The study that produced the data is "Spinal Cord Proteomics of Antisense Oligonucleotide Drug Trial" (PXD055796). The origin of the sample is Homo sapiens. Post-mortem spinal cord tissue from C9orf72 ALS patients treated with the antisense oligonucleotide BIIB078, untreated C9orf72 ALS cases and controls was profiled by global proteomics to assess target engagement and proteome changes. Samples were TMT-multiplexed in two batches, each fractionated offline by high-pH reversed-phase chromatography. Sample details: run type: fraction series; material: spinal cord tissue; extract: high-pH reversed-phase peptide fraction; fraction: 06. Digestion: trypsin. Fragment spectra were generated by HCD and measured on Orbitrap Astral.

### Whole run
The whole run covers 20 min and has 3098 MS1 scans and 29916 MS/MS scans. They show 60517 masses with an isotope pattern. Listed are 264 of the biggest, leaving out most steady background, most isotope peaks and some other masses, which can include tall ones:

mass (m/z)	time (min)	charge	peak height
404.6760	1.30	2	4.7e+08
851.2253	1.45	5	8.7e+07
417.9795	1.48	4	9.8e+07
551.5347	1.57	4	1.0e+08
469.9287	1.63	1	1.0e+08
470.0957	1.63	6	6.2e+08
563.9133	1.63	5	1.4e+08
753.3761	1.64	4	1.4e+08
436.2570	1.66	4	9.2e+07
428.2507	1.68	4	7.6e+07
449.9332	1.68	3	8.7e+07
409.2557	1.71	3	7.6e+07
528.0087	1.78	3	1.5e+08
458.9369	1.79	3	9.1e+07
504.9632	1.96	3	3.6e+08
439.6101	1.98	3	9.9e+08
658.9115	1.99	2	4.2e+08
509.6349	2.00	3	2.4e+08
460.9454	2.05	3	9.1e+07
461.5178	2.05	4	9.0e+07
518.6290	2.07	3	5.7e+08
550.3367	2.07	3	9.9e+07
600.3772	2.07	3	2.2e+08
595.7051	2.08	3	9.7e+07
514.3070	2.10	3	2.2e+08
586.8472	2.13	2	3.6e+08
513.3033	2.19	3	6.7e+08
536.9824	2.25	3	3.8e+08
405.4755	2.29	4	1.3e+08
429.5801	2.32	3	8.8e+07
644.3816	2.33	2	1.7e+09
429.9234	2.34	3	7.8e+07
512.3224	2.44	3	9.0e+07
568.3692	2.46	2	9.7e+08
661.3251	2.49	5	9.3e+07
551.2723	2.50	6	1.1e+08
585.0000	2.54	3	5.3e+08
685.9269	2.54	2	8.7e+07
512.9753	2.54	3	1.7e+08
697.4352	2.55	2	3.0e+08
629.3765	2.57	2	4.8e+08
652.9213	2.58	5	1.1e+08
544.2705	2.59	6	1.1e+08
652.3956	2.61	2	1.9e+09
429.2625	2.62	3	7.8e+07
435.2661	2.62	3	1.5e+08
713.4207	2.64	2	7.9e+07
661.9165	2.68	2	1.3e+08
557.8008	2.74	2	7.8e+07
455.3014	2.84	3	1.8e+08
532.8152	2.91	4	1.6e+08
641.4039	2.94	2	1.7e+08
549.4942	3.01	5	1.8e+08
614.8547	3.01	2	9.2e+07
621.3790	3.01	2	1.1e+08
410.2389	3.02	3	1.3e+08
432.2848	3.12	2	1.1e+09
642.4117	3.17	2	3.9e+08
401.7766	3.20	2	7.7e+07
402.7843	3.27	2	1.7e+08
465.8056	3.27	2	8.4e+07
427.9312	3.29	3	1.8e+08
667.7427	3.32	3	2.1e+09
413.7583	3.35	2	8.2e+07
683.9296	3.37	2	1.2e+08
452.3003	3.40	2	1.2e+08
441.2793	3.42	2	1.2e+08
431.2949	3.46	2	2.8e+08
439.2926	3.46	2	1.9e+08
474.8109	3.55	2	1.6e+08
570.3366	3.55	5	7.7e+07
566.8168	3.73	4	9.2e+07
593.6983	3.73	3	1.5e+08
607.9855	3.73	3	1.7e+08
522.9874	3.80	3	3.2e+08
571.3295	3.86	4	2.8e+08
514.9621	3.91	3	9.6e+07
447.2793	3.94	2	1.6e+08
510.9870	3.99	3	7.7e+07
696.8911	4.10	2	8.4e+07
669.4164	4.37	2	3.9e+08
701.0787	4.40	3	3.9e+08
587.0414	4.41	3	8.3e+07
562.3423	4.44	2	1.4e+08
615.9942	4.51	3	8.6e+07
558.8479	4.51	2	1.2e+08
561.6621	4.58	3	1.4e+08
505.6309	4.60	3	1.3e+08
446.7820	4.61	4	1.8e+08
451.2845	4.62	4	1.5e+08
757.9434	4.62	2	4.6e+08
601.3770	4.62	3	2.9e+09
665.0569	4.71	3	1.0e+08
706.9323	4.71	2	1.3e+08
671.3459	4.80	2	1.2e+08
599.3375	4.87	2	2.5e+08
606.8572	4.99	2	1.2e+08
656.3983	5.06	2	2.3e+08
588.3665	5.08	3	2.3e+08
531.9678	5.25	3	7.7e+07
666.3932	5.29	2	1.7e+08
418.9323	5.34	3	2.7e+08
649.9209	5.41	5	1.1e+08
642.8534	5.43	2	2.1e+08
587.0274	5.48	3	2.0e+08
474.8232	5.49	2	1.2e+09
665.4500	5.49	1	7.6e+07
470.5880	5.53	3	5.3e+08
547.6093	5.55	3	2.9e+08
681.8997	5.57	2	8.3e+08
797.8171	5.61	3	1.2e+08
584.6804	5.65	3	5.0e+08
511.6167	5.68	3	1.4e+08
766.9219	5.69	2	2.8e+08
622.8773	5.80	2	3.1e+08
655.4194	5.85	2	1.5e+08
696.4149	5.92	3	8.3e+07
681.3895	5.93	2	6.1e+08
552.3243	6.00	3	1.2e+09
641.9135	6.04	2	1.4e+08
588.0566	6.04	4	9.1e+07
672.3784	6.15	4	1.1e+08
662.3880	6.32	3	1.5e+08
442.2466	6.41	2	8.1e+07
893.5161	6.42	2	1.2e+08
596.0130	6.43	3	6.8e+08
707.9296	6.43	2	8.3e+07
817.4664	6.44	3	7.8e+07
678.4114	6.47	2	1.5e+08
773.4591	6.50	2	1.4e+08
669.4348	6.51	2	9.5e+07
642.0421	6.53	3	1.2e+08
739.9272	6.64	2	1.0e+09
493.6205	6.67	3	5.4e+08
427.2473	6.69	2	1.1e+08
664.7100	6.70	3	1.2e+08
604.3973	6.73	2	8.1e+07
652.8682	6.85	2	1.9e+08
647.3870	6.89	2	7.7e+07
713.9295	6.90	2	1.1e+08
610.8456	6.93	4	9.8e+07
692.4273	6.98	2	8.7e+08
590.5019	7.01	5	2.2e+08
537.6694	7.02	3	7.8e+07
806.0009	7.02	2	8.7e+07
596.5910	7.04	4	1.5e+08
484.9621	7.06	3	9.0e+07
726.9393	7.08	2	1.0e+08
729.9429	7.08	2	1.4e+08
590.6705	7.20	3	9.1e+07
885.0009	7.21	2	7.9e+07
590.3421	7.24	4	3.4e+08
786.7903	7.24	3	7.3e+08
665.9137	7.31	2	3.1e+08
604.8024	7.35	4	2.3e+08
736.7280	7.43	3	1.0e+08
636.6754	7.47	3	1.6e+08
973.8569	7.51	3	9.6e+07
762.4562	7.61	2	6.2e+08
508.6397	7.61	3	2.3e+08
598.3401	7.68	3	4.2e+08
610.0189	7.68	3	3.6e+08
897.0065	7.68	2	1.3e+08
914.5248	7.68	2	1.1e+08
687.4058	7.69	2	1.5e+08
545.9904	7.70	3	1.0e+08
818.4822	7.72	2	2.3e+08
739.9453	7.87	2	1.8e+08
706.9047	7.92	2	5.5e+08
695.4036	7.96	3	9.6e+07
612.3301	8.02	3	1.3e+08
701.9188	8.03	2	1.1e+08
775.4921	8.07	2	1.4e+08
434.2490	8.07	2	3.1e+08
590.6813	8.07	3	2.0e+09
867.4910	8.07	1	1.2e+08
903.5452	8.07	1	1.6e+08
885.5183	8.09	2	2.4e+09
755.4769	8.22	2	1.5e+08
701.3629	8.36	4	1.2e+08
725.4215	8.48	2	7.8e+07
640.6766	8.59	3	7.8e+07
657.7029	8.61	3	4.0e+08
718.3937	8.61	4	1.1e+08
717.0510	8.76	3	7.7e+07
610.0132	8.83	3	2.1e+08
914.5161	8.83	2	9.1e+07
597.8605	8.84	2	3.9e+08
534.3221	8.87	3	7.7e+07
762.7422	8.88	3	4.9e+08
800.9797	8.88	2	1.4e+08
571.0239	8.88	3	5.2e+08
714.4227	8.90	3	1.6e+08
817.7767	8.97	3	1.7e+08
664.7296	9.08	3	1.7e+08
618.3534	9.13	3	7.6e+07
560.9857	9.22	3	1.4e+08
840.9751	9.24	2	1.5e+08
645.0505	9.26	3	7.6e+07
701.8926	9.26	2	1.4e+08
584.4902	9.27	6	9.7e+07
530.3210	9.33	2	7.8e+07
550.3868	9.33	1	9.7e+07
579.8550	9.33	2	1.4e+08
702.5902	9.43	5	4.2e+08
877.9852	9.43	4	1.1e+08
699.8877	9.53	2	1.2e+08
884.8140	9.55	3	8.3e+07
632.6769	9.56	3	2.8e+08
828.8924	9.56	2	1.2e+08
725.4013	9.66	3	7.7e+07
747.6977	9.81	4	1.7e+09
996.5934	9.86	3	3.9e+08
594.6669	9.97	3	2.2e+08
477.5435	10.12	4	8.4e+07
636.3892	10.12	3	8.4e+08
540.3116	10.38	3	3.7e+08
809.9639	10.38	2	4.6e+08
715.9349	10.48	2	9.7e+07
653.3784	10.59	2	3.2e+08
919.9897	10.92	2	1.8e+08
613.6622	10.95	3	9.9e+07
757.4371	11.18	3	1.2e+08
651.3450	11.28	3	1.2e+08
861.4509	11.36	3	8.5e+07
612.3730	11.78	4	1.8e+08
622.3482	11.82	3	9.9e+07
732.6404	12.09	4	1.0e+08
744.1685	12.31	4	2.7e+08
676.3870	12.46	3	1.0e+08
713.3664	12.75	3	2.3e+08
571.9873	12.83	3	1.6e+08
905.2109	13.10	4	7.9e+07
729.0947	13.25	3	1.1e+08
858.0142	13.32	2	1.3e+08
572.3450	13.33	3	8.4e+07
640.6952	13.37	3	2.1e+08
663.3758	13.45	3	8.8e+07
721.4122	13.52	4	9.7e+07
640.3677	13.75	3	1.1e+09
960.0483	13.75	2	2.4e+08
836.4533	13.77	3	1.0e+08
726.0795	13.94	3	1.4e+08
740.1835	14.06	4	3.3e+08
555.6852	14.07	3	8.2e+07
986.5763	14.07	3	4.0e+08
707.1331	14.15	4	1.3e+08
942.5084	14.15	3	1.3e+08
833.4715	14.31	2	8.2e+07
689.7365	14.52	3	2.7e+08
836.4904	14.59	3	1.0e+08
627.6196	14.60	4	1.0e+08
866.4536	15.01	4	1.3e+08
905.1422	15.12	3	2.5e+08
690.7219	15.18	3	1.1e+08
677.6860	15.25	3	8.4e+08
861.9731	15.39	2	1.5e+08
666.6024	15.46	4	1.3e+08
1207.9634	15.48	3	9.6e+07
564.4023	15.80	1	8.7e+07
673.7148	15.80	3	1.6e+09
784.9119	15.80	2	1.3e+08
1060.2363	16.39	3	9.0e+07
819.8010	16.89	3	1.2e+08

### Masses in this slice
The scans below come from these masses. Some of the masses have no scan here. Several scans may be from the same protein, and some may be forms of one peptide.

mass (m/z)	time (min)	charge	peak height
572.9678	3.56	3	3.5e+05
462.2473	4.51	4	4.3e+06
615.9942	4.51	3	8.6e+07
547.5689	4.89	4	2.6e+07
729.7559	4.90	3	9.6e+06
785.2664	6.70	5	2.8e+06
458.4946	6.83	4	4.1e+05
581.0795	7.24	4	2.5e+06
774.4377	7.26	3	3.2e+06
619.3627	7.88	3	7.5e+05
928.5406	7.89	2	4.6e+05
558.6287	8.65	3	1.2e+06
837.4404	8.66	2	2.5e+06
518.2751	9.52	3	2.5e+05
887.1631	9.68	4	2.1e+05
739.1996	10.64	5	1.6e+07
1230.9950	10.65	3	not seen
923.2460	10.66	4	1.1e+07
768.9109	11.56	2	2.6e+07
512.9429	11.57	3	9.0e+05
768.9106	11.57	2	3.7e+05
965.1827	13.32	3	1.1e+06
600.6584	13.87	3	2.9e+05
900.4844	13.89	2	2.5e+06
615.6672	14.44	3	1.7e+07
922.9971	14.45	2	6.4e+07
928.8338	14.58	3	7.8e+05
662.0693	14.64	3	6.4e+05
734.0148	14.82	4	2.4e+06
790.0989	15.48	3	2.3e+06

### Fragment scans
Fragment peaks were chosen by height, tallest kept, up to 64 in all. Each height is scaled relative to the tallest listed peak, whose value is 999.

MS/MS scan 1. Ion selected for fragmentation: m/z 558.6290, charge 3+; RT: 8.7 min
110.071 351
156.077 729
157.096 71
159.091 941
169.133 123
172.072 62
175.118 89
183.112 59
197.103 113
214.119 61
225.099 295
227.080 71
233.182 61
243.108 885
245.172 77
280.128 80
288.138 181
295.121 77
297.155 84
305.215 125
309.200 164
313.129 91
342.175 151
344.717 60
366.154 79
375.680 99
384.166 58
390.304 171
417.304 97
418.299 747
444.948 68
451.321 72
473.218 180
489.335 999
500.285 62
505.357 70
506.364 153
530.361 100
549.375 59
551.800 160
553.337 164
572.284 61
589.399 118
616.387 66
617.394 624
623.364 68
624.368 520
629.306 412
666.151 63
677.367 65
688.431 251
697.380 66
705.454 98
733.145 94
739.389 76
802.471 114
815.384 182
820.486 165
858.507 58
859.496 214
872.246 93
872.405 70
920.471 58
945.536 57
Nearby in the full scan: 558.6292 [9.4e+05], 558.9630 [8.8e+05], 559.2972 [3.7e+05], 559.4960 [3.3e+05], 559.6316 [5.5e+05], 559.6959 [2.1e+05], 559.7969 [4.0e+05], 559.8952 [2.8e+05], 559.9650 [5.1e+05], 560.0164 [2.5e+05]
Proposed peptides: {"[+304.2071]-LAQANGWGVMVSH": "99%"}
Protein: Alpha-enolase (ENO1, P06733)
Fragment annotation:
110.071 → H immonium
156.077 → y1
157.096 → internal GV
159.091 → W immonium
172.072 → internal NG
225.099 → y2-18
243.108 → y2
288.138 → internal GVM
305.215 → intact tag
342.175 → y3
390.304 → a1
418.299 → b1
473.218 → y4
489.335 → b2
572.284 → y5
589.399 → a3
617.394 → b3
629.306 → y6
688.431 → b4
802.471 → b5
815.384 → y7
859.496 → b6
872.405 → y8

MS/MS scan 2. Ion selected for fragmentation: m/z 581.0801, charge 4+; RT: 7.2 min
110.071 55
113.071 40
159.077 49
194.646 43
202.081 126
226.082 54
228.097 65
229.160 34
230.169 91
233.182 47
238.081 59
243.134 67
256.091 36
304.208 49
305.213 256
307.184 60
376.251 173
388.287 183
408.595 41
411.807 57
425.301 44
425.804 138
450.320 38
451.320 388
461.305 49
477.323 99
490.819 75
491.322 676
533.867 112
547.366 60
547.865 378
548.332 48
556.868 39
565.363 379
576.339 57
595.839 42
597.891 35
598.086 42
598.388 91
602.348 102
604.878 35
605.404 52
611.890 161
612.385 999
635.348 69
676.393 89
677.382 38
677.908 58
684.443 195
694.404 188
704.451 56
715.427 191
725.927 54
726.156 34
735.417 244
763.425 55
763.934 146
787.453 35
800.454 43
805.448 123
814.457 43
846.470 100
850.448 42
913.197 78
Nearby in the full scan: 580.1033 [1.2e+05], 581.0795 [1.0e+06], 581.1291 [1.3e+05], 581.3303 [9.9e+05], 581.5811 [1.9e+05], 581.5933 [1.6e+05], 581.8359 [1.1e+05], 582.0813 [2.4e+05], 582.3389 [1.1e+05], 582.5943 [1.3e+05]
Proposed peptides: {"[+304.2071]-K[+304.2071]LMIEMDGTENK[+304.2071]": "99%"}
Protein: Alpha-enolase (ENO1, P06733)
Fragment annotation:
159.077 → internal GT
243.134 → internal IE
305.213 → intact tag
425.804 → b2^2
451.320 → y1
491.322 → b3^2
547.865 → b4^2
548.332 → y2-17
565.363 → y2
612.385 → b5^2
676.393 → y3-18
677.382 → y3-17
677.908 → b6^2
694.404 → y3
735.417 → b7^2
763.934 → b8^2
805.448 → b9-18^2
814.457 → b9^2

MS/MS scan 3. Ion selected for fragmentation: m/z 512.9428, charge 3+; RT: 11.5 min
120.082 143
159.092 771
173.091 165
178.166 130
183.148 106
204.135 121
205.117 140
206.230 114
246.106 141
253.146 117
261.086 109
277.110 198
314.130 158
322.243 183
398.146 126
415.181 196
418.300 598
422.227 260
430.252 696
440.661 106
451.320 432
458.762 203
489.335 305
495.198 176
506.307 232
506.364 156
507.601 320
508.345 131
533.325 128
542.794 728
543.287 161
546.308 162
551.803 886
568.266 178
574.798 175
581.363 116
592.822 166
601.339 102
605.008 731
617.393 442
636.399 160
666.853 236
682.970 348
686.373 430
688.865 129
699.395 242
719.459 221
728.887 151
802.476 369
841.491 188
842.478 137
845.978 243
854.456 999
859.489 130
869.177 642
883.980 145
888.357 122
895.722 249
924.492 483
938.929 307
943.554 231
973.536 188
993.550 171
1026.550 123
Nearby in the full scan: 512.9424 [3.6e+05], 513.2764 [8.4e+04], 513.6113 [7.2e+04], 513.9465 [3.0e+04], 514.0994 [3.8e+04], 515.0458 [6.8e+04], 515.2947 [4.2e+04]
Compared with scan 1, the neutral mass is about 137.06 Da lighter. Recurring here: that scan's b1, b2, b3, b5 and b6. Moved by the same mass: that scan's y3 to 205.117 (y2 here).
Proposed peptides: {"[+304.2071]-LAQANGWGVMVS": "99%"}
Protein: Alpha-enolase (ENO1, P06733)
Fragment annotation:
159.092 → W immonium
205.117 → y2
418.300 → b1
489.335 → b2
617.393 → b3
802.476 → b5
841.491 → b6-18
842.478 → b6-17
859.489 → b6

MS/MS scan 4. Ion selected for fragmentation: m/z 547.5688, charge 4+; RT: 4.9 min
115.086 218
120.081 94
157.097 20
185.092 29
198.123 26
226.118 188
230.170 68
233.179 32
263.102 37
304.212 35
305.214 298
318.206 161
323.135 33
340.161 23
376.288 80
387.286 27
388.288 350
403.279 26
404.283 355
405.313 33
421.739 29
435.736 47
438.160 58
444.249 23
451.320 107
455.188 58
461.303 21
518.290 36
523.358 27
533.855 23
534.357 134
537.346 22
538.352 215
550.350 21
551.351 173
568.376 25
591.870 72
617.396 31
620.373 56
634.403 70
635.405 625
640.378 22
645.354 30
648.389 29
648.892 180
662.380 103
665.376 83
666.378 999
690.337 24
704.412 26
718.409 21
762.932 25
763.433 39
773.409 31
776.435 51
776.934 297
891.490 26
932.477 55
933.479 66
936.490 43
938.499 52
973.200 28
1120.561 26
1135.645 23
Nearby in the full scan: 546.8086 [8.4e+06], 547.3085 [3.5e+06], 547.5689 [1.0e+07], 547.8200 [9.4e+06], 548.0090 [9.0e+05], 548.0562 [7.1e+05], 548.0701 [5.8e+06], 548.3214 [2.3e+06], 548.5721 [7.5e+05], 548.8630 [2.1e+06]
Proposed peptides: {"[+304.2071]-VFDPQNDK[+304.2071]PSK[+304.2071]": "99%"}
Protein: Actin-related protein 2/3 complex subunit 3 (ARPC3, O15145)
Fragment annotation:
120.081 → F immonium
157.097 → internal PS-28
185.092 → internal PS
198.123 → internal PQ-28
226.118 → internal PQ
263.102 → internal FD
305.214 → intact tag
318.206 → y3^2
340.161 → internal PQN
376.288 → a1
404.283 → b1
451.320 → y1
455.188 → internal DPQN
523.358 → a2
534.357 → y4^2
538.352 → y2
551.351 → b2
591.870 → y5^2
617.396 → y3-18
635.405 → y3
640.378 → y6-17^2
648.892 → y6^2
662.380 → internal NDK[+304.2071]
666.378 → b3
704.412 → y7-17^2
763.433 → b4
776.934 → b8^2
891.490 → b5
1120.561 → b7

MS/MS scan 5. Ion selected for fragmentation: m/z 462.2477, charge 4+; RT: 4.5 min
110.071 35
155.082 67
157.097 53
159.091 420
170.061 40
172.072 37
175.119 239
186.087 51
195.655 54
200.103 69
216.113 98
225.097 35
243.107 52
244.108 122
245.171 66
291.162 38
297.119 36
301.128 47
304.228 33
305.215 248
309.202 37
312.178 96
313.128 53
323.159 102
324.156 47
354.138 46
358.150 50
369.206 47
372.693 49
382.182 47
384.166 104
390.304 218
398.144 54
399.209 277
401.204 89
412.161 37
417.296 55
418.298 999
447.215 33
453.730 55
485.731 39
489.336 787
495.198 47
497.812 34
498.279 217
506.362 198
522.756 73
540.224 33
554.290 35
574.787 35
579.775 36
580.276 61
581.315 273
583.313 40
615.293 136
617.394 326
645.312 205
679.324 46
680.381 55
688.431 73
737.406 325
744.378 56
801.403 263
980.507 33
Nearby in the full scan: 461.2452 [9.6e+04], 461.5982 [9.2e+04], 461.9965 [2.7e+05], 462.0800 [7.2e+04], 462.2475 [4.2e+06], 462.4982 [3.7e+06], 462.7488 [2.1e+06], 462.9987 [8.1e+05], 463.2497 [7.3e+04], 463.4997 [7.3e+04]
Against scan 1, this peptide measures about 172.10 Da heavier. Recurring here: that scan's b1, b2, b3 and b4. Shifted by that mass: that scan's y4 to 645.312 (y5 here), y5 to 744.378 (y6 here), y6 to 801.403 (y7 here).
Proposed peptides: {"[+304.2071]-LAQANGWGVM[+15.9949]VSHR": "99%"}
Protein: Alpha-enolase (ENO1, P06733)
Fragment annotation:
110.071 → H immonium
157.097 → internal GV
159.091 → W immonium
172.072 → internal NG
175.119 → y1
186.087 → internal AN
200.103 → internal AQ
216.113 → internal GW-28
225.097 → internal SH
243.107 → internal ANG
244.108 → internal GW
291.162 → y5-64^2
301.128 → internal GWG
305.215 → intact tag
312.178 → y2
323.159 → y5^2
358.150 → internal NGW
369.206 → y7-64^2
372.693 → y6^2
382.182 → y3-17
390.304 → a1
399.209 → y3
401.204 → y7^2
418.298 → b1
485.731 → y8-17^2
489.336 → b2
498.279 → y4
522.756 → y9^2
579.775 → y10^2
581.315 → y5-64
615.293 → y11^2
617.394 → b3
645.312 → y5
679.324 → y12^2
680.381 → y6-64
688.431 → b4
737.406 → y7-64
744.378 → y6
801.403 → y7
980.507 → y9-64

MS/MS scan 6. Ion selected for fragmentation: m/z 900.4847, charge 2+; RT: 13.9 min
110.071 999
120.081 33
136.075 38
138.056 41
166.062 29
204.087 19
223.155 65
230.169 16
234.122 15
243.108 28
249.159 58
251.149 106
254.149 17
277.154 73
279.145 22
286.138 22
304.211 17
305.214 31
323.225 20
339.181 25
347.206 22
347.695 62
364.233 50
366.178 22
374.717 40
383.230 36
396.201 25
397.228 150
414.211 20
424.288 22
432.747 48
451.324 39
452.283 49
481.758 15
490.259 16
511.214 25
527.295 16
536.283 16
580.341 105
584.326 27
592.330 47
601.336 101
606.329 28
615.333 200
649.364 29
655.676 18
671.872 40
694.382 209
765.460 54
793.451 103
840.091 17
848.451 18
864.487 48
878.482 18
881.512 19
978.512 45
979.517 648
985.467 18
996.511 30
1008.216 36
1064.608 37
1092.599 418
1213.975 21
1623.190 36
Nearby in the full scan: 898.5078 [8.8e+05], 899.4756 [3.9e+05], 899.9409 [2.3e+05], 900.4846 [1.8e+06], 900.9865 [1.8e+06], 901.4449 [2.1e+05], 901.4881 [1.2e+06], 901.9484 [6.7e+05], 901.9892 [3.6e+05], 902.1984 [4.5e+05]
Proposed peptides: {"[+304.2071]-FQNVADLHLYLY": "99%"}
Protein: Glycine--tRNA ligase (GARS1, P41250)
Fragment annotation:
110.071 → H immonium
120.081 → F immonium
136.075 → Y immonium
223.155 → internal LH-28
243.108 → internal QN
251.149 → internal LH
277.154 → y2-18
286.138 → internal VAD
305.214 → intact tag
364.233 → internal LHL
366.178 → internal DLH
414.211 → internal HLY
424.288 → a1
452.283 → b1
527.295 → internal LHLY
580.341 → b2
606.329 → b8-18^2
615.333 → b8^2
671.872 → b9^2
694.382 → b3
765.460 → a4
793.451 → b4
864.487 → b5
979.517 → b6
1064.608 → a7
1092.599 → b7

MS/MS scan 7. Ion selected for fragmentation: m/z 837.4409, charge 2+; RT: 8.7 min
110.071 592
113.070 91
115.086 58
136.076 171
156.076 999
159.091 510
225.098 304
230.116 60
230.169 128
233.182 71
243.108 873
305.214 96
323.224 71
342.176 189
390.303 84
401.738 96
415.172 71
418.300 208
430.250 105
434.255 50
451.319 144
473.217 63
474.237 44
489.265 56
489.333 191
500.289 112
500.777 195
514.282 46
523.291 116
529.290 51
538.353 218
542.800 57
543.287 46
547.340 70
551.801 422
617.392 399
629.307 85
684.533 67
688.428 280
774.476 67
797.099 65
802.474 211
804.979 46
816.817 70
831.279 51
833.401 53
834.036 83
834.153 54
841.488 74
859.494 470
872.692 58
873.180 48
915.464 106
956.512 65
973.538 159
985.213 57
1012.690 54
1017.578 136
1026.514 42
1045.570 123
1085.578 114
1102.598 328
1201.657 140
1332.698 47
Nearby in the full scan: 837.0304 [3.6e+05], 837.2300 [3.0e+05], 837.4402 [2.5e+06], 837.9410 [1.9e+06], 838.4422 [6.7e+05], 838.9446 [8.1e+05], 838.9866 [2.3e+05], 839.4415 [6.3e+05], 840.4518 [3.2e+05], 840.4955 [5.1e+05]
The same neutral mass as scan 1, in a different charge state and at about the same time. The peaks in common include scan 1's b4, b5, b6, y1, y2, y3, y4 and y6.
Proposed peptides: {"[+304.2071]-LAQANGWGVMVSH": "99%"}
Protein: Alpha-enolase (ENO1, P06733)
Fragment annotation:
110.071 → H immonium
156.076 → y1
159.091 → W immonium
225.098 → y2-18
243.108 → y2
305.214 → intact tag
342.176 → y3
390.303 → a1
415.172 → internal NGWG
418.300 → b1
473.217 → y4
489.333 → b2
617.392 → b3
629.307 → y6
688.428 → b4
774.476 → a5
802.474 → b5
841.488 → b6-18
859.494 → b6
1017.578 → a7
1045.570 → b7
1085.578 → b8-17
1102.598 → b8
1201.657 → b9
1332.698 → b10

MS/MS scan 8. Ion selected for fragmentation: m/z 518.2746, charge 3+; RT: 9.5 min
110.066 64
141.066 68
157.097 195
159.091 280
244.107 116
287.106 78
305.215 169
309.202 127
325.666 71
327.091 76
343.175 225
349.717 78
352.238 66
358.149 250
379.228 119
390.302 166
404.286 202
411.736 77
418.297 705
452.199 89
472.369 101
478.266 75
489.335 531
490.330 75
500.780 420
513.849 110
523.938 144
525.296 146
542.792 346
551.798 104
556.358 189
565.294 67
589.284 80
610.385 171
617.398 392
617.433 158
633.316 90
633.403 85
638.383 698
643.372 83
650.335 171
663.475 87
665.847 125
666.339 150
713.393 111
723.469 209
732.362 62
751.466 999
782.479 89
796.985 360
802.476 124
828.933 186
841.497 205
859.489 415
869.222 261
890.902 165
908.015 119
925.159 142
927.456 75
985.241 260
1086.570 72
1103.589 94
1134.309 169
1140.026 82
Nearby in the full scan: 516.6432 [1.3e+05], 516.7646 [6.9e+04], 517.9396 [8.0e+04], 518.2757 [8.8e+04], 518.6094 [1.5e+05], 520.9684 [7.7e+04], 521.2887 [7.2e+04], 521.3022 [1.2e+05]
Against scan 3, the neutral mass is about 16.00 Da heavier. Shared peaks include that scan's b1, b2, b3, b5 and b6.
Proposed peptides: {"[+304.2071]-LAQANGWGVM[+15.9949]VS": "55%"}
Protein: Alpha-enolase (ENO1, P06733), if the peptide is right
Fragment annotation:
159.091 → W immonium
305.215 → intact tag
343.175 → internal WGV
358.149 → internal NGW
390.302 → a1
418.297 → b1
489.335 → b2
617.398 → b3
802.476 → b5
841.497 → b6-18
859.489 → b6

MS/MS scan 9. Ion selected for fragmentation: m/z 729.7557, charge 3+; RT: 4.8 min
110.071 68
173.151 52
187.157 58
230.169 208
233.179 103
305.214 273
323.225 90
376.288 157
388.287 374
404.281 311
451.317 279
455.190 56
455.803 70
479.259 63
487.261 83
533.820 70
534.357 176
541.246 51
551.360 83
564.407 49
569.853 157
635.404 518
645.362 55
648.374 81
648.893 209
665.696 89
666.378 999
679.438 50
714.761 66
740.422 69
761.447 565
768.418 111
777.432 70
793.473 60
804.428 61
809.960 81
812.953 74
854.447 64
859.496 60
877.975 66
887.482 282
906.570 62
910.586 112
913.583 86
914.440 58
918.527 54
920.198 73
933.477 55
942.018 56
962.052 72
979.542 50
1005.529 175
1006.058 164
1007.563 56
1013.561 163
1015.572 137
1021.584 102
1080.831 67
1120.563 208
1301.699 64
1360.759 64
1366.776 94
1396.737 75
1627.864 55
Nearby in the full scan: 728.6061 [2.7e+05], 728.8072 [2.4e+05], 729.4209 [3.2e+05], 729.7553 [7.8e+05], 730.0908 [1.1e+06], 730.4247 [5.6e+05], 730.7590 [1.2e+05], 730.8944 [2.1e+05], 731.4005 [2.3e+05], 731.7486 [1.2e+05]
Same neutral mass as scan 4, at another charge and at about the same time. Shared peaks include scan 4's b1, b2, b3, b7, y1, y3, y4^2 and y6^2.
Proposed peptides: {"[+304.2071]-VFDPQNDK[+304.2071]PSK[+304.2071]": "99%"}
Protein: Actin-related protein 2/3 complex subunit 3 (ARPC3, O15145)
Fragment annotation:
305.214 → intact tag
376.288 → a1
404.281 → b1
451.317 → y1
455.190 → internal DPQN
534.357 → y4^2
551.360 → b2
635.404 → y3
648.374 → b3-18
648.893 → y6^2
666.378 → b3
761.447 → y8^2
768.418 → b8-17^2
809.960 → y9-18^2
1005.529 → b6
1120.563 → b7

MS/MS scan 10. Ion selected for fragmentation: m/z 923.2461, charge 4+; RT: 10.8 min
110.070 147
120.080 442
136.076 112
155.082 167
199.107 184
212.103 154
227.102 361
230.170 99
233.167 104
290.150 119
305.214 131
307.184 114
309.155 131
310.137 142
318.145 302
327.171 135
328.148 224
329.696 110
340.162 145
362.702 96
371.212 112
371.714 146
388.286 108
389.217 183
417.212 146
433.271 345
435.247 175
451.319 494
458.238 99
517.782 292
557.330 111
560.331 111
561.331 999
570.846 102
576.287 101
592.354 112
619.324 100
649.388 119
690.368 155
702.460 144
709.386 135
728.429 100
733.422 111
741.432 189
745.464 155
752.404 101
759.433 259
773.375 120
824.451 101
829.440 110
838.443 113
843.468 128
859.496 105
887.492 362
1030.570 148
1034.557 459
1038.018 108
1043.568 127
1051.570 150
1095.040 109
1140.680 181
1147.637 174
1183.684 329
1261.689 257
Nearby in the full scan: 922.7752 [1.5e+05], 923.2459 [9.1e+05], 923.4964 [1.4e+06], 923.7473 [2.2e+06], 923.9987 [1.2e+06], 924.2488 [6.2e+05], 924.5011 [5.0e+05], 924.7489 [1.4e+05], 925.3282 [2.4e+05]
Proposed peptides: {"[+304.2071]-QQPTQFINPETPGYVGFANLPNQVHR[+0.9840]K[+304.2071]": "80%"}
Protein: Septin-2 (SEPTIN2, Q15019), if the peptide is right
Fragment annotation:
110.070 → H immonium
120.080 → F immonium
136.076 → Y immonium
155.082 → internal PG
199.107 → internal PT
212.103 → internal NP
227.102 → internal PE
305.214 → intact tag
310.137 → internal PET-18
318.145 → internal PGY
328.148 → internal PET
340.162 → internal PNQ
389.217 → internal QFI
417.212 → internal PGYV
433.271 → b1
451.319 → y1
561.331 → b2
576.287 → internal PNQVH
592.354 → y7^2
728.429 → y3-17
741.432 → y10^2
745.464 → y3
759.433 → b4
843.468 → y12^2
859.496 → a5
887.492 → b5
1034.557 → b6
1051.570 → y16^2
1147.637 → b7
1183.684 → y7
1261.689 → b8

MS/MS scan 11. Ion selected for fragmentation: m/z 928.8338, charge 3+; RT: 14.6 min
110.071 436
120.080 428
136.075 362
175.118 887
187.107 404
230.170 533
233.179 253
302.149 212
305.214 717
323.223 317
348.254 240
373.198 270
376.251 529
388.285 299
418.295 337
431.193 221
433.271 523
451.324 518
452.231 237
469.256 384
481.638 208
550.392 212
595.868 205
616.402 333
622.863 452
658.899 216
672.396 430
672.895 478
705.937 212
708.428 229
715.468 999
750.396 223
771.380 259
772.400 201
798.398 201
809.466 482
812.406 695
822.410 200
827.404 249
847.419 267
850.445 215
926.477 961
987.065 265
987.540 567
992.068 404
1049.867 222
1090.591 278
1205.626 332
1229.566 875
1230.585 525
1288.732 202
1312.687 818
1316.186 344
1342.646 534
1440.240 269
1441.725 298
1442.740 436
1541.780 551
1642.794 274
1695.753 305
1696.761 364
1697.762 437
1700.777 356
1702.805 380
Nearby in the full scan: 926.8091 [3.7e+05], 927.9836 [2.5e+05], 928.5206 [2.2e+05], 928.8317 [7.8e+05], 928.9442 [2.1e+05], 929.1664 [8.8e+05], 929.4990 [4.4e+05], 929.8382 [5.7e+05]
Proposed peptides: {"[+304.2071]-AGYTDK[+304.2071]VVIGMDVAASEFFR": "99%"}
Protein: Alpha-enolase (ENO1, P06733)
Fragment annotation:
120.080 → F immonium
136.075 → Y immonium
175.118 → y1
305.214 → intact tag
348.254 → a1
376.251 → b1
433.271 → b2
452.231 → y3-17
469.256 → y3
622.863 → b6^2
672.396 → b7^2
672.895 → b7^2 M+1
812.406 → b5
827.404 → y7
926.477 → y8
987.065 → y15^2
1229.566 → y11
1342.646 → y12
1441.725 → y13
1442.740 → y13 M+1

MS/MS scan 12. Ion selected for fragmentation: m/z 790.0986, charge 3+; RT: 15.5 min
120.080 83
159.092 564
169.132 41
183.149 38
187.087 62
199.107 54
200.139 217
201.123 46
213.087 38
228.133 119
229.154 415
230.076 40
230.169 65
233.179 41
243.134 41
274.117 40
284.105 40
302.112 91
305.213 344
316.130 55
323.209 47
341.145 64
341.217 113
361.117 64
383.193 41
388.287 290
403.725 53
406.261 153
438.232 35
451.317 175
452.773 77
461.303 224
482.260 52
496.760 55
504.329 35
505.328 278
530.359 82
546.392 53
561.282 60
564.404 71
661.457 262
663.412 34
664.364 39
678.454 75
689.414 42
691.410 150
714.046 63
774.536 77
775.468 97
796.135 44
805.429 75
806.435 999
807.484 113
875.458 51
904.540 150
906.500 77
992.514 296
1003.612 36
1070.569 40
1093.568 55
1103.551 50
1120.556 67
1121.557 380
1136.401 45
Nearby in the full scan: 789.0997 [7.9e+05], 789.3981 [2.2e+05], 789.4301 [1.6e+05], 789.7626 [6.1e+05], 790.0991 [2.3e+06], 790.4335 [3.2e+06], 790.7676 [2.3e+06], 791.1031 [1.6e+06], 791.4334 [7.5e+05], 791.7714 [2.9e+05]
Proposed peptides: {"[+304.2071]-TVWDWELMNDIK[+304.2071]PI": "99%"}
Protein: Endoplasmin (HSP90B1, P14625)
Fragment annotation:
159.092 → W immonium
229.154 → y2
230.076 → internal ND
243.134 → internal EL
274.117 → internal WD-28
302.112 → internal WD
305.213 → intact tag
316.130 → internal WE
361.117 → internal MND
406.261 → b1
505.328 → b2
530.359 → internal K[+304.2071]P
546.392 → internal IK[+304.2071]
661.457 → y3
663.412 → a3
691.410 → b3
774.536 → y4
806.435 → b4
992.514 → b5
1003.612 → y6
1070.569 → b12^2
1093.568 → a6
1103.551 → b6-18
1121.557 → b6

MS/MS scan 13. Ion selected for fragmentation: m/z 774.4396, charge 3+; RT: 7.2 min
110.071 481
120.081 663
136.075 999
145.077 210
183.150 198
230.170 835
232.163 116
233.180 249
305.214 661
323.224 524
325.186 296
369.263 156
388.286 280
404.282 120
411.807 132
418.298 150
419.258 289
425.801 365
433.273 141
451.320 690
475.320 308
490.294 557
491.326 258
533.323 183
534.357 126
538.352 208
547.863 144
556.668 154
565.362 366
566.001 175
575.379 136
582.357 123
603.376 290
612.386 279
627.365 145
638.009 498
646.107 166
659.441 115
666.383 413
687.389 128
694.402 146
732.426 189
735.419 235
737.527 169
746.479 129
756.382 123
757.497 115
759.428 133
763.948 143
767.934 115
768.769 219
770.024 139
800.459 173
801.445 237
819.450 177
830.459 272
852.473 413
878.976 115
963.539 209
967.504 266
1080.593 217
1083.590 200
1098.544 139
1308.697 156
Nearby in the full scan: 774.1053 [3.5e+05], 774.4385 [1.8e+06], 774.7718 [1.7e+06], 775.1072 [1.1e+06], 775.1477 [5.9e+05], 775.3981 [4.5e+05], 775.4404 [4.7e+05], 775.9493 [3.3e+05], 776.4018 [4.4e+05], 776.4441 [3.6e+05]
Same neutral mass as scan 2, at another charge and at about the same time. The peaks in common include scan 2's b2^2, b3^2, b4^2, b5^2, b7^2, y1, y2 and y3.
Proposed peptides: {"[+304.2071]-K[+304.2071]LMIEMDGTENK[+304.2071]": "99%"}
Protein: Alpha-enolase (ENO1, P06733)
Fragment annotation:
305.214 → intact tag
369.263 → b1^2
425.801 → b2^2
451.320 → y1
491.326 → b3^2
547.863 → b4^2
565.362 → y2
603.376 → b5-18^2
612.386 → b5^2
694.402 → y3
735.419 → b7^2
737.527 → b1
768.769 → p-17^3
852.473 → y5
878.976 → b10^2
967.504 → y6
1098.544 → y7

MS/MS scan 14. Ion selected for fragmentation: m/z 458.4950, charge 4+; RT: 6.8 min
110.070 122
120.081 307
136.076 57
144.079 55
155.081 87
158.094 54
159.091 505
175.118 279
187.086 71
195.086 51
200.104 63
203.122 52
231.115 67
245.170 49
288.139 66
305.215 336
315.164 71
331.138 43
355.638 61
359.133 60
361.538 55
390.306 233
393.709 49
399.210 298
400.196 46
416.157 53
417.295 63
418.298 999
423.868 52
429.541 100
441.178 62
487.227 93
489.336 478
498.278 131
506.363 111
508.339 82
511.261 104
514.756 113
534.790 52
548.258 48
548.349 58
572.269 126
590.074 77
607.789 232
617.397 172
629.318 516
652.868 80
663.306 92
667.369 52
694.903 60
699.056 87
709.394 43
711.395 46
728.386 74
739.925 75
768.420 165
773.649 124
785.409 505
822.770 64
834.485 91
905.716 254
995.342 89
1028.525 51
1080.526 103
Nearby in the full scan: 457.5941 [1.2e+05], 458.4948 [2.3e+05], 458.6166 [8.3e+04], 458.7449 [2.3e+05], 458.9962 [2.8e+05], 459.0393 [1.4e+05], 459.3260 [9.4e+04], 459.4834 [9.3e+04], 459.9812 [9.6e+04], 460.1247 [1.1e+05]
Relative to scan 5, the neutral mass is about 15.01 Da lighter. The peaks in common include scan 5's b1, b2, b3, y1, y3 and y4. Shifted by that mass, divided by the ion's charge: that scan's y10^2 to 572.269, y11^2 to 607.789.
Proposed peptides: {"[+304.2071]-LAQAN[+0.9840]GWGVMVSHR": "99%"}
Protein: Alpha-enolase (ENO1, P06733)
Fragment annotation:
110.070 → H immonium
158.094 → y1-17
159.091 → W immonium
175.118 → y1
200.104 → internal AQ
203.122 → internal VM-28
231.115 → internal VM
288.139 → internal GVM
305.215 → intact tag
315.164 → y5^2
359.133 → internal N[+0.9840]GW
390.306 → a1
399.210 → y3
400.196 → internal GWGV
416.157 → internal N[+0.9840]GWG
418.298 → b1
489.336 → b2
498.278 → y4
514.756 → y9^2
572.269 → y10^2
607.789 → y11^2
617.397 → b3
629.318 → y5
663.306 → y12-17^2
728.386 → y6
785.409 → y7

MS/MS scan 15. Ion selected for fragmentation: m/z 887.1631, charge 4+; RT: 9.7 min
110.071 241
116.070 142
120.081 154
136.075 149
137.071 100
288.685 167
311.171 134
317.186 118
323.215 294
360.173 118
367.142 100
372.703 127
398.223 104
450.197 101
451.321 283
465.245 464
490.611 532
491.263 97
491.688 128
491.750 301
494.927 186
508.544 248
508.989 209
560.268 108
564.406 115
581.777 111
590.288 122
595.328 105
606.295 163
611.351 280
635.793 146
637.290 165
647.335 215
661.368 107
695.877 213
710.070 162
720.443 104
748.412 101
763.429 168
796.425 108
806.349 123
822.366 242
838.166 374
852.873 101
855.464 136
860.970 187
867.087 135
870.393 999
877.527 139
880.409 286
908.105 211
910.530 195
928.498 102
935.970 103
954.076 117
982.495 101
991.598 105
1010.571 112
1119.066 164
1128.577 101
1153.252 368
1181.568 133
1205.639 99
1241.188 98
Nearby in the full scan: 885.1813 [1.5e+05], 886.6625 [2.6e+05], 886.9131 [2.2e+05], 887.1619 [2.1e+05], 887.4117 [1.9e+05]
Proposed peptides: {"[+304.2071]-C[+57.0215]PVTYGQC[+57.0215]LMLNPPNFC[+57.0215]EM[+15.9949]DGQC[+57.0215]K[+304.2071] picked at isotope +2": "50%", "[+304.2071]-C[+57.0215]PVTYGQC[+57.0215]LM[+15.9949]LNPPNFC[+57.0215]EMDGQC[+57.0215]K[+304.2071] picked at isotope +2": "15%"}
The site of the modification is ambiguous.
Protein: Antileukoproteinase (SLPI, P03973), if the peptide is right
Fragment annotation, assuming the first:
120.081 → F immonium
136.075 → Y immonium
451.321 → y1
465.245 → b1
611.351 → y2
661.368 → b3
796.425 → y4
982.495 → b6

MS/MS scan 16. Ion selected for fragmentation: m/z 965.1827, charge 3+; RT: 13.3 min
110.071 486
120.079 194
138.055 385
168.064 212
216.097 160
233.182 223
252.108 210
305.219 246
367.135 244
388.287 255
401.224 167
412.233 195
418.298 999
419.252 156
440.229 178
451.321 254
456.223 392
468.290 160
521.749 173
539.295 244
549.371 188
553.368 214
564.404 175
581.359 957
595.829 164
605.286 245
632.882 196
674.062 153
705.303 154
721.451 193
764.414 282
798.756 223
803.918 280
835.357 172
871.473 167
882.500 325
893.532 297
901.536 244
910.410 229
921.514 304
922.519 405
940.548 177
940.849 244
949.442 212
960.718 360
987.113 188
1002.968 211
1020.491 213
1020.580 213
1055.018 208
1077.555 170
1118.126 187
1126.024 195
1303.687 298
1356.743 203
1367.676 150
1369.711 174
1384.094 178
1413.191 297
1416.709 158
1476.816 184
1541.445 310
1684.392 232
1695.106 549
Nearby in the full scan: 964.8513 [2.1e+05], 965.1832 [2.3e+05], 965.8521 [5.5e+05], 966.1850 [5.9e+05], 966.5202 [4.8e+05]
Proposed peptides: {"[+304.2071]-LYPWGVVEVENPEHNDFLK[+304.2071]": "99%"}
Protein: Septin-2 (SEPTIN2, Q15019)
Fragment annotation:
110.071 → H immonium
120.079 → F immonium
367.135 → internal HND
418.298 → b1
440.229 → internal PWGV
451.321 → y1
539.295 → y6^2
553.368 → a2
564.404 → y2
581.359 → b2
921.514 → b5
922.519 → y5-18
940.548 → y5
1020.580 → b6
1303.687 → y8
1476.816 → b10

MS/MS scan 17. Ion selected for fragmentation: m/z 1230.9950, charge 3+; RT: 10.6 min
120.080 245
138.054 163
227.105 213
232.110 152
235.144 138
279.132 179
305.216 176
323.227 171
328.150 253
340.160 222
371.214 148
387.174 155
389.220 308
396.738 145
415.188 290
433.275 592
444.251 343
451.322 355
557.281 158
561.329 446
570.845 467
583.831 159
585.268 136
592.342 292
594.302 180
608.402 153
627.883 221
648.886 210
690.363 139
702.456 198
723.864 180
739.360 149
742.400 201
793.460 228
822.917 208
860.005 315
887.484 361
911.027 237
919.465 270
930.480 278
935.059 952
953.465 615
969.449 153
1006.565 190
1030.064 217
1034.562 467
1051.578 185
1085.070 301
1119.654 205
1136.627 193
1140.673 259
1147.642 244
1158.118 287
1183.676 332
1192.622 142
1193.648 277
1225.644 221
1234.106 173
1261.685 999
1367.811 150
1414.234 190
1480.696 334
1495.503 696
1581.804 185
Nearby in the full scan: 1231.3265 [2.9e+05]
Proposed peptides: {"[+304.2071]-QQPTQFINPETPGYVGFANLPN[+0.9840]QVHRK[+304.2071] picked at isotope +1": "60%", "[+304.2071]-QQPTQFINPETPGYVGFANLPNQ[+0.9840]VHRK[+304.2071] picked at isotope +1": "25%"}
Protein: Septin-2 (SEPTIN2, Q15019)
Fragment annotation, assuming the first:
120.080 → F immonium
305.216 → intact tag
328.150 → internal PET
389.220 → internal QFI
433.275 → b1
451.322 → y1
561.329 → b2
583.831 → y7-17^2
592.342 → y7^2
648.886 → y8^2
742.400 → b4-17
887.484 → b5
1006.565 → a6
1034.562 → b6
1051.578 → y16^2
1119.654 → a7
1147.642 → b7
1158.118 → y18-17^2
1183.676 → y7
1261.685 → b8

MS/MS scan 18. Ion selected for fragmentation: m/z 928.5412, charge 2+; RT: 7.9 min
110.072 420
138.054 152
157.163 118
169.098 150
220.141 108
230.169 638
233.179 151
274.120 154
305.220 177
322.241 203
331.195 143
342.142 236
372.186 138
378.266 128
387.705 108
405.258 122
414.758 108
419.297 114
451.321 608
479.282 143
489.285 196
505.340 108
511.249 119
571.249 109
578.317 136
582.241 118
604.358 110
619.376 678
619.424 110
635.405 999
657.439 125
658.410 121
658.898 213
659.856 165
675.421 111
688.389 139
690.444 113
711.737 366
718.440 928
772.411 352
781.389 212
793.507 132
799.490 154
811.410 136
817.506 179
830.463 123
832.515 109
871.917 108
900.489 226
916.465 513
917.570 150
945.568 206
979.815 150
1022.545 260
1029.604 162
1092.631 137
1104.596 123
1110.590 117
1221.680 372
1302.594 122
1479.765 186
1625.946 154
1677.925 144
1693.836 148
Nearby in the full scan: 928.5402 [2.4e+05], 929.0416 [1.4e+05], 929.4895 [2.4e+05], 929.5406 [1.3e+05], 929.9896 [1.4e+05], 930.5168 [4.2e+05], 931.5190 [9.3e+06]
Proposed peptides: {"[+304.2071]-TVNVVQFEPSK[+304.2071]": "99%"}
Protein: Glycine--tRNA ligase (GARS1, P41250)
Fragment annotation:
378.266 → a1
451.321 → y1
505.340 → b2
619.376 → b3
635.405 → y3
690.444 → a4
718.440 → b4
799.490 → b5-18
817.506 → b5
917.570 → a6
945.568 → b6
1022.545 → y6-17
1092.631 → b7
1221.680 → b8

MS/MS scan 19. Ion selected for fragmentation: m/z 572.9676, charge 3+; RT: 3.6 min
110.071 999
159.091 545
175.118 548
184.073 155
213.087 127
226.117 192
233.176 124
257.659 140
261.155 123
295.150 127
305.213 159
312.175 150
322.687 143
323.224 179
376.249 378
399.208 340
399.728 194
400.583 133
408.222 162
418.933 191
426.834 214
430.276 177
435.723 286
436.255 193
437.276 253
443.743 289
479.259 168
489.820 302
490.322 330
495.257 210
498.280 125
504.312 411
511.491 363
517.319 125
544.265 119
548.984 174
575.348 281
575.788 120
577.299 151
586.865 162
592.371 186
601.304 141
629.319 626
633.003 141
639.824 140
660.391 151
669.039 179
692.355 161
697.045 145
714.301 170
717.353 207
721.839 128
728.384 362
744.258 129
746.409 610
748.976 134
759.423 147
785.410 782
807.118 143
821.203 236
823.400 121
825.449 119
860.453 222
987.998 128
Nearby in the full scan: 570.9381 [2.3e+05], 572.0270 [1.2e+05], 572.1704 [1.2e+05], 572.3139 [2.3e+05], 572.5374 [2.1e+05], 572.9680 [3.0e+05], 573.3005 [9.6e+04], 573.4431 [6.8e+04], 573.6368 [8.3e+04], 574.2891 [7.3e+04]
Compared with scan 14, the neutral mass is about 114.07 Da lighter. Shared peaks include that scan's y1, y3, y4, y5, y6 and y7.
Proposed peptides: {"[+304.2071]-AQANGWGVMVSHR": "99%"}
Protein: Alpha-enolase (ENO1, P06733)
Fragment annotation:
110.071 → H immonium
159.091 → W immonium
175.118 → y1
295.150 → y2-17
305.213 → intact tag
312.175 → y2
376.249 → b1
399.208 → y3
498.280 → y4
504.312 → b2
575.348 → b3
629.319 → y5
728.384 → y6
746.409 → b5
785.410 → y7

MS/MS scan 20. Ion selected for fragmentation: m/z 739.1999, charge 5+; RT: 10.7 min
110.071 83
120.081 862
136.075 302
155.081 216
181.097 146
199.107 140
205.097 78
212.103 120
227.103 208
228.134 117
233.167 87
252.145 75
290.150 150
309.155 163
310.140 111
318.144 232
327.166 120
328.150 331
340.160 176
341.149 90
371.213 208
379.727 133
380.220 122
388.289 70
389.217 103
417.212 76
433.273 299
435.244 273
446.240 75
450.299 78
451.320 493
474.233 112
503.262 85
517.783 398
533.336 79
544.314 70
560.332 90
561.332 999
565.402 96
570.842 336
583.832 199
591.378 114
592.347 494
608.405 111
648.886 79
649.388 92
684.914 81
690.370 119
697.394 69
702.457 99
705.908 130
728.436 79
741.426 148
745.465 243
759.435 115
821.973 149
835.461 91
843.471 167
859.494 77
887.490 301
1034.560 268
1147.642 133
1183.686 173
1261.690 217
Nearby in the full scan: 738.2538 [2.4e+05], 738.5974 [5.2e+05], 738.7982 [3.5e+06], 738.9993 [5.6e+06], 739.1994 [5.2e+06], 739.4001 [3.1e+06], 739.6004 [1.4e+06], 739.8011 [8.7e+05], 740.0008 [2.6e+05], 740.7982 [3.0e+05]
Proposed peptides: {"[+304.2071]-QQPTQFINPETPGYVGFANLPN[+0.9840]QVHRK[+304.2071] picked at isotope +2": "65%", "[+304.2071]-QQPTQFINPETPGYVGFANLPNQ[+0.9840]VHRK[+304.2071] picked at isotope +2": "25%"}
Protein: Septin-2 (SEPTIN2, Q15019)
Fragment annotation, assuming the first:
110.071 → H immonium
120.081 → F immonium
136.075 → Y immonium
155.081 → internal PG
181.097 → internal PT-18
199.107 → internal PT
205.097 → internal GF
212.103 → internal NP
227.103 → internal PE
228.134 → internal IN
309.155 → internal QPT-18
310.140 → internal PET-18
318.144 → internal PGY
327.166 → internal QPT
328.150 → internal PET
389.217 → internal QFI
417.212 → internal PGYV
433.273 → b1
446.240 → internal FANL
451.320 → y1
474.233 → internal PTQF
503.262 → internal QFIN
533.336 → a2
561.332 → b2
583.832 → y7-17^2
592.347 → y7^2
648.886 → y8^2
649.388 → y8^2 M+1
697.394 → y9-17^2
705.908 → y9^2
741.426 → y10^2
759.435 → b4
843.471 → y12^2
859.494 → a5
887.490 → b5
1034.560 → b6
1147.642 → b7
1183.686 → y7
1261.690 → b8

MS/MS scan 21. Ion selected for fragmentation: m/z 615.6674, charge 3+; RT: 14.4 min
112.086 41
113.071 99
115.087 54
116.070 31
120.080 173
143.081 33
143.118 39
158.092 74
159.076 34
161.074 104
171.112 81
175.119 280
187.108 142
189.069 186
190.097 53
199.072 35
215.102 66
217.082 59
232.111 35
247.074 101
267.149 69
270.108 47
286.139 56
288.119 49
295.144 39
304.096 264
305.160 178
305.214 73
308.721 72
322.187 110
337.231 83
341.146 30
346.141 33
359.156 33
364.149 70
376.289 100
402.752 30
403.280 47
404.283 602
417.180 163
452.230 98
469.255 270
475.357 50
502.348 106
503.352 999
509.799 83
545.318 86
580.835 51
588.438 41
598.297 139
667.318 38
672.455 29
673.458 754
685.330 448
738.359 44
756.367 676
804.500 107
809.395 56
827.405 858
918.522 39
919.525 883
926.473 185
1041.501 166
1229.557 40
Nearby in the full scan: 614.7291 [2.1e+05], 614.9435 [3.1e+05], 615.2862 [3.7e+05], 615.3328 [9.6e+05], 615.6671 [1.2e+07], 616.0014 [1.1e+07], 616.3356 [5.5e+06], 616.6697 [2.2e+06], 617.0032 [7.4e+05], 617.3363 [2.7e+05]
Relative to scan 11, this peptide measures about 939.50 Da lighter. Shared peaks include that scan's y1, y3, y7, y8 and y11.
Proposed peptides: {"[+304.2071]-VVIGMDVAASEFFR": "99%"}
Protein: Alpha-enolase (ENO1, P06733)
Fragment annotation:
112.086 → R-17 immonium
115.087 → internal AA-28
120.080 → F immonium
143.081 → internal AA
143.118 → internal IG-28
158.092 → y1-17
159.076 → internal AS
161.074 → internal GM-28
171.112 → internal IG
175.119 → y1
187.108 → internal DV-28
189.069 → internal GM
199.072 → internal SE-18
215.102 → internal DV
217.082 → internal SE
247.074 → internal MD
267.149 → internal FF-28
270.108 → internal ASE-18
286.139 → internal DVA
288.119 → internal ASE
295.144 → internal FF
304.096 → internal GMD
305.160 → y2-17
305.214 → intact tag
322.187 → y2
346.141 → internal MDV
359.156 → internal AASE
364.149 → internal SEF
376.289 → a1
404.283 → b1
417.180 → internal IGMD
452.230 → y3-17
469.255 → y3
475.357 → a2
503.352 → b2
588.438 → a3
598.297 → y4
667.318 → y5-18
673.458 → b4
685.330 → y5
738.359 → y6-18
756.367 → y6
804.500 → b5
809.395 → y7-18
827.405 → y7
919.525 → b6
926.473 → y8
1041.501 → y9
1229.557 → y11

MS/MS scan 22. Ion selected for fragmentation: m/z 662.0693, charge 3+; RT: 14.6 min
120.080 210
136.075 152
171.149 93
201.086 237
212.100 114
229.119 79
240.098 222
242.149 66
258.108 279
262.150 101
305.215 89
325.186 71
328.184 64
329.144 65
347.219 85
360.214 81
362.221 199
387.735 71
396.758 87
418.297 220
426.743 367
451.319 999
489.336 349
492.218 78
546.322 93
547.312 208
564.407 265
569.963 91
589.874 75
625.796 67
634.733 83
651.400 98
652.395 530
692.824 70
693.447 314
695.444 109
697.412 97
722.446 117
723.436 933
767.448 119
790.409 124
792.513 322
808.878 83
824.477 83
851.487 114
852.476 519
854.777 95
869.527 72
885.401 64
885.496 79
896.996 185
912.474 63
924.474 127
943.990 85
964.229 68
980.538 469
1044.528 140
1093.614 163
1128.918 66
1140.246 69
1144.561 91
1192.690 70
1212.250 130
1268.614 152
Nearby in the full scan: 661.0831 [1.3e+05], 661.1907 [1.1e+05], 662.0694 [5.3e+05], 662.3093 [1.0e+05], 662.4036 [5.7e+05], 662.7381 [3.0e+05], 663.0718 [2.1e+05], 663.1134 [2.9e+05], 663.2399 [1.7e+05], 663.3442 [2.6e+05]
Proposed peptides: {"[+304.2071]-LAYAEQLVVELK[+304.2071]": "99%"}
Protein: Golgin subfamily B member 1 (GOLGB1, Q14789)
Fragment annotation:
136.075 → Y immonium
201.086 → internal AE
229.119 → internal VE
240.098 → internal EQ-18
242.149 → internal QL
258.108 → internal EQ
305.215 → intact tag
328.184 → internal VVE
329.144 → internal AEQ
396.758 → y4^2
418.297 → b1
451.319 → y1
489.336 → b2
564.407 → y2
652.395 → b3
693.447 → y3
695.444 → a4
723.436 → b4
792.513 → y4
824.477 → a5
852.476 → b5
980.538 → b6
1093.614 → b7
1192.690 → b8

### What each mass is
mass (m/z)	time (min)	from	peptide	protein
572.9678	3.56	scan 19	[+304.2071]-AQANGWGVMVSHR	ENO1
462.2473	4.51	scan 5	[+304.2071]-LAQANGWGVM[+15.9949]VSHR	ENO1
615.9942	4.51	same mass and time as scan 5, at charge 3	[+304.2071]-LAQANGWGVM[+15.9949]VSHR	ENO1
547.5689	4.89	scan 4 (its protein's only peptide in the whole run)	[+304.2071]-VFDPQNDK[+304.2071]PSK[+304.2071]	ARPC3 (rests on one peptide)
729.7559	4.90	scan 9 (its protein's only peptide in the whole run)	[+304.2071]-VFDPQNDK[+304.2071]PSK[+304.2071]	ARPC3 (rests on one peptide)
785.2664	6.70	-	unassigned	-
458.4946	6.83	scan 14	[+304.2071]-LAQAN[+0.9840]GWGVMVSHR	ENO1
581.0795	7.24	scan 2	[+304.2071]-K[+304.2071]LMIEMDGTENK[+304.2071]	ENO1
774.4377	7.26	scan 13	[+304.2071]-K[+304.2071]LMIEMDGTENK[+304.2071]	ENO1
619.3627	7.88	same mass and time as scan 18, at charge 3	[+304.2071]-TVNVVQFEPSK[+304.2071]	GARS1
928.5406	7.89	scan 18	[+304.2071]-TVNVVQFEPSK[+304.2071]	GARS1
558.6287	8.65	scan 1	[+304.2071]-LAQANGWGVMVSH	ENO1
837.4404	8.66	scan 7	[+304.2071]-LAQANGWGVMVSH	ENO1
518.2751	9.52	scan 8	[+304.2071]-LAQANGWGVM[+15.9949]VS (uncertain)	ENO1, if the peptide is right
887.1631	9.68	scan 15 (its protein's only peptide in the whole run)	[+304.2071]-C[+57.0215]PVTYGQC[+57.0215]LMLNPPNFC[+57.0215]EM[+15.9949]DGQC[+57.0215]K[+304.2071] picked at isotope +2 (only a guess)	SLPI, if the peptide is right (rests on one peptide)
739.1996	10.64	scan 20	[+304.2071]-QQPTQFINPETPGYVGFANLPN[+0.9840]QVHRK[+304.2071] picked at isotope +2 (uncertain)	SEPTIN2
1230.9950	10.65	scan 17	[+304.2071]-QQPTQFINPETPGYVGFANLPN[+0.9840]QVHRK[+304.2071] picked at isotope +1 (uncertain)	SEPTIN2
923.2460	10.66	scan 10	[+304.2071]-QQPTQFINPETPGYVGFANLPNQVHR[+0.9840]K[+304.2071] (uncertain)	SEPTIN2, if the peptide is right
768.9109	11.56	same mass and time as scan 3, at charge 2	[+304.2071]-LAQANGWGVMVS	ENO1
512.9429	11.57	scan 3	[+304.2071]-LAQANGWGVMVS	ENO1
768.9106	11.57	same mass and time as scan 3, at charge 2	[+304.2071]-LAQANGWGVMVS	ENO1
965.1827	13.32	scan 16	[+304.2071]-LYPWGVVEVENPEHNDFLK[+304.2071]	SEPTIN2
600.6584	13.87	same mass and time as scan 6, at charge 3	[+304.2071]-FQNVADLHLYLY	GARS1
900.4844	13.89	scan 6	[+304.2071]-FQNVADLHLYLY	GARS1
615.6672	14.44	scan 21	[+304.2071]-VVIGMDVAASEFFR	ENO1
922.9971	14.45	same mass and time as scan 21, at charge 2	[+304.2071]-VVIGMDVAASEFFR	ENO1
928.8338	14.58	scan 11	[+304.2071]-AGYTDK[+304.2071]VVIGMDVAASEFFR	ENO1
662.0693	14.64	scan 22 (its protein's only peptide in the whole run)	[+304.2071]-LAYAEQLVVELK[+304.2071]	GOLGB1 (rests on one peptide)
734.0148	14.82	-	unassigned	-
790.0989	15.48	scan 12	[+304.2071]-TVWDWELMNDIK[+304.2071]PI	HSP90B1

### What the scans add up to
- Scans 1, 2, 3, 5, 7, 11, 13, 14, 19 and 21: 7 peptides of Alpha-enolase (ENO1, P06733). These scans cover residues 92-103, 234-253 and 359-372 of its 434 residues. Scan 8 may belong here too.
- Scans 6 and 18: 2 peptides of Glycine--tRNA ligase (GARS1, P41250). These scans cover residues 365-376 and 491-501 of its 739 residues.
- Scans 16, 17 and 20: 2 peptides of Septin-2 (SEPTIN2, Q15019). These scans cover residues 4-30 and 257-275 of its 361 residues. Scan 10 may belong here too.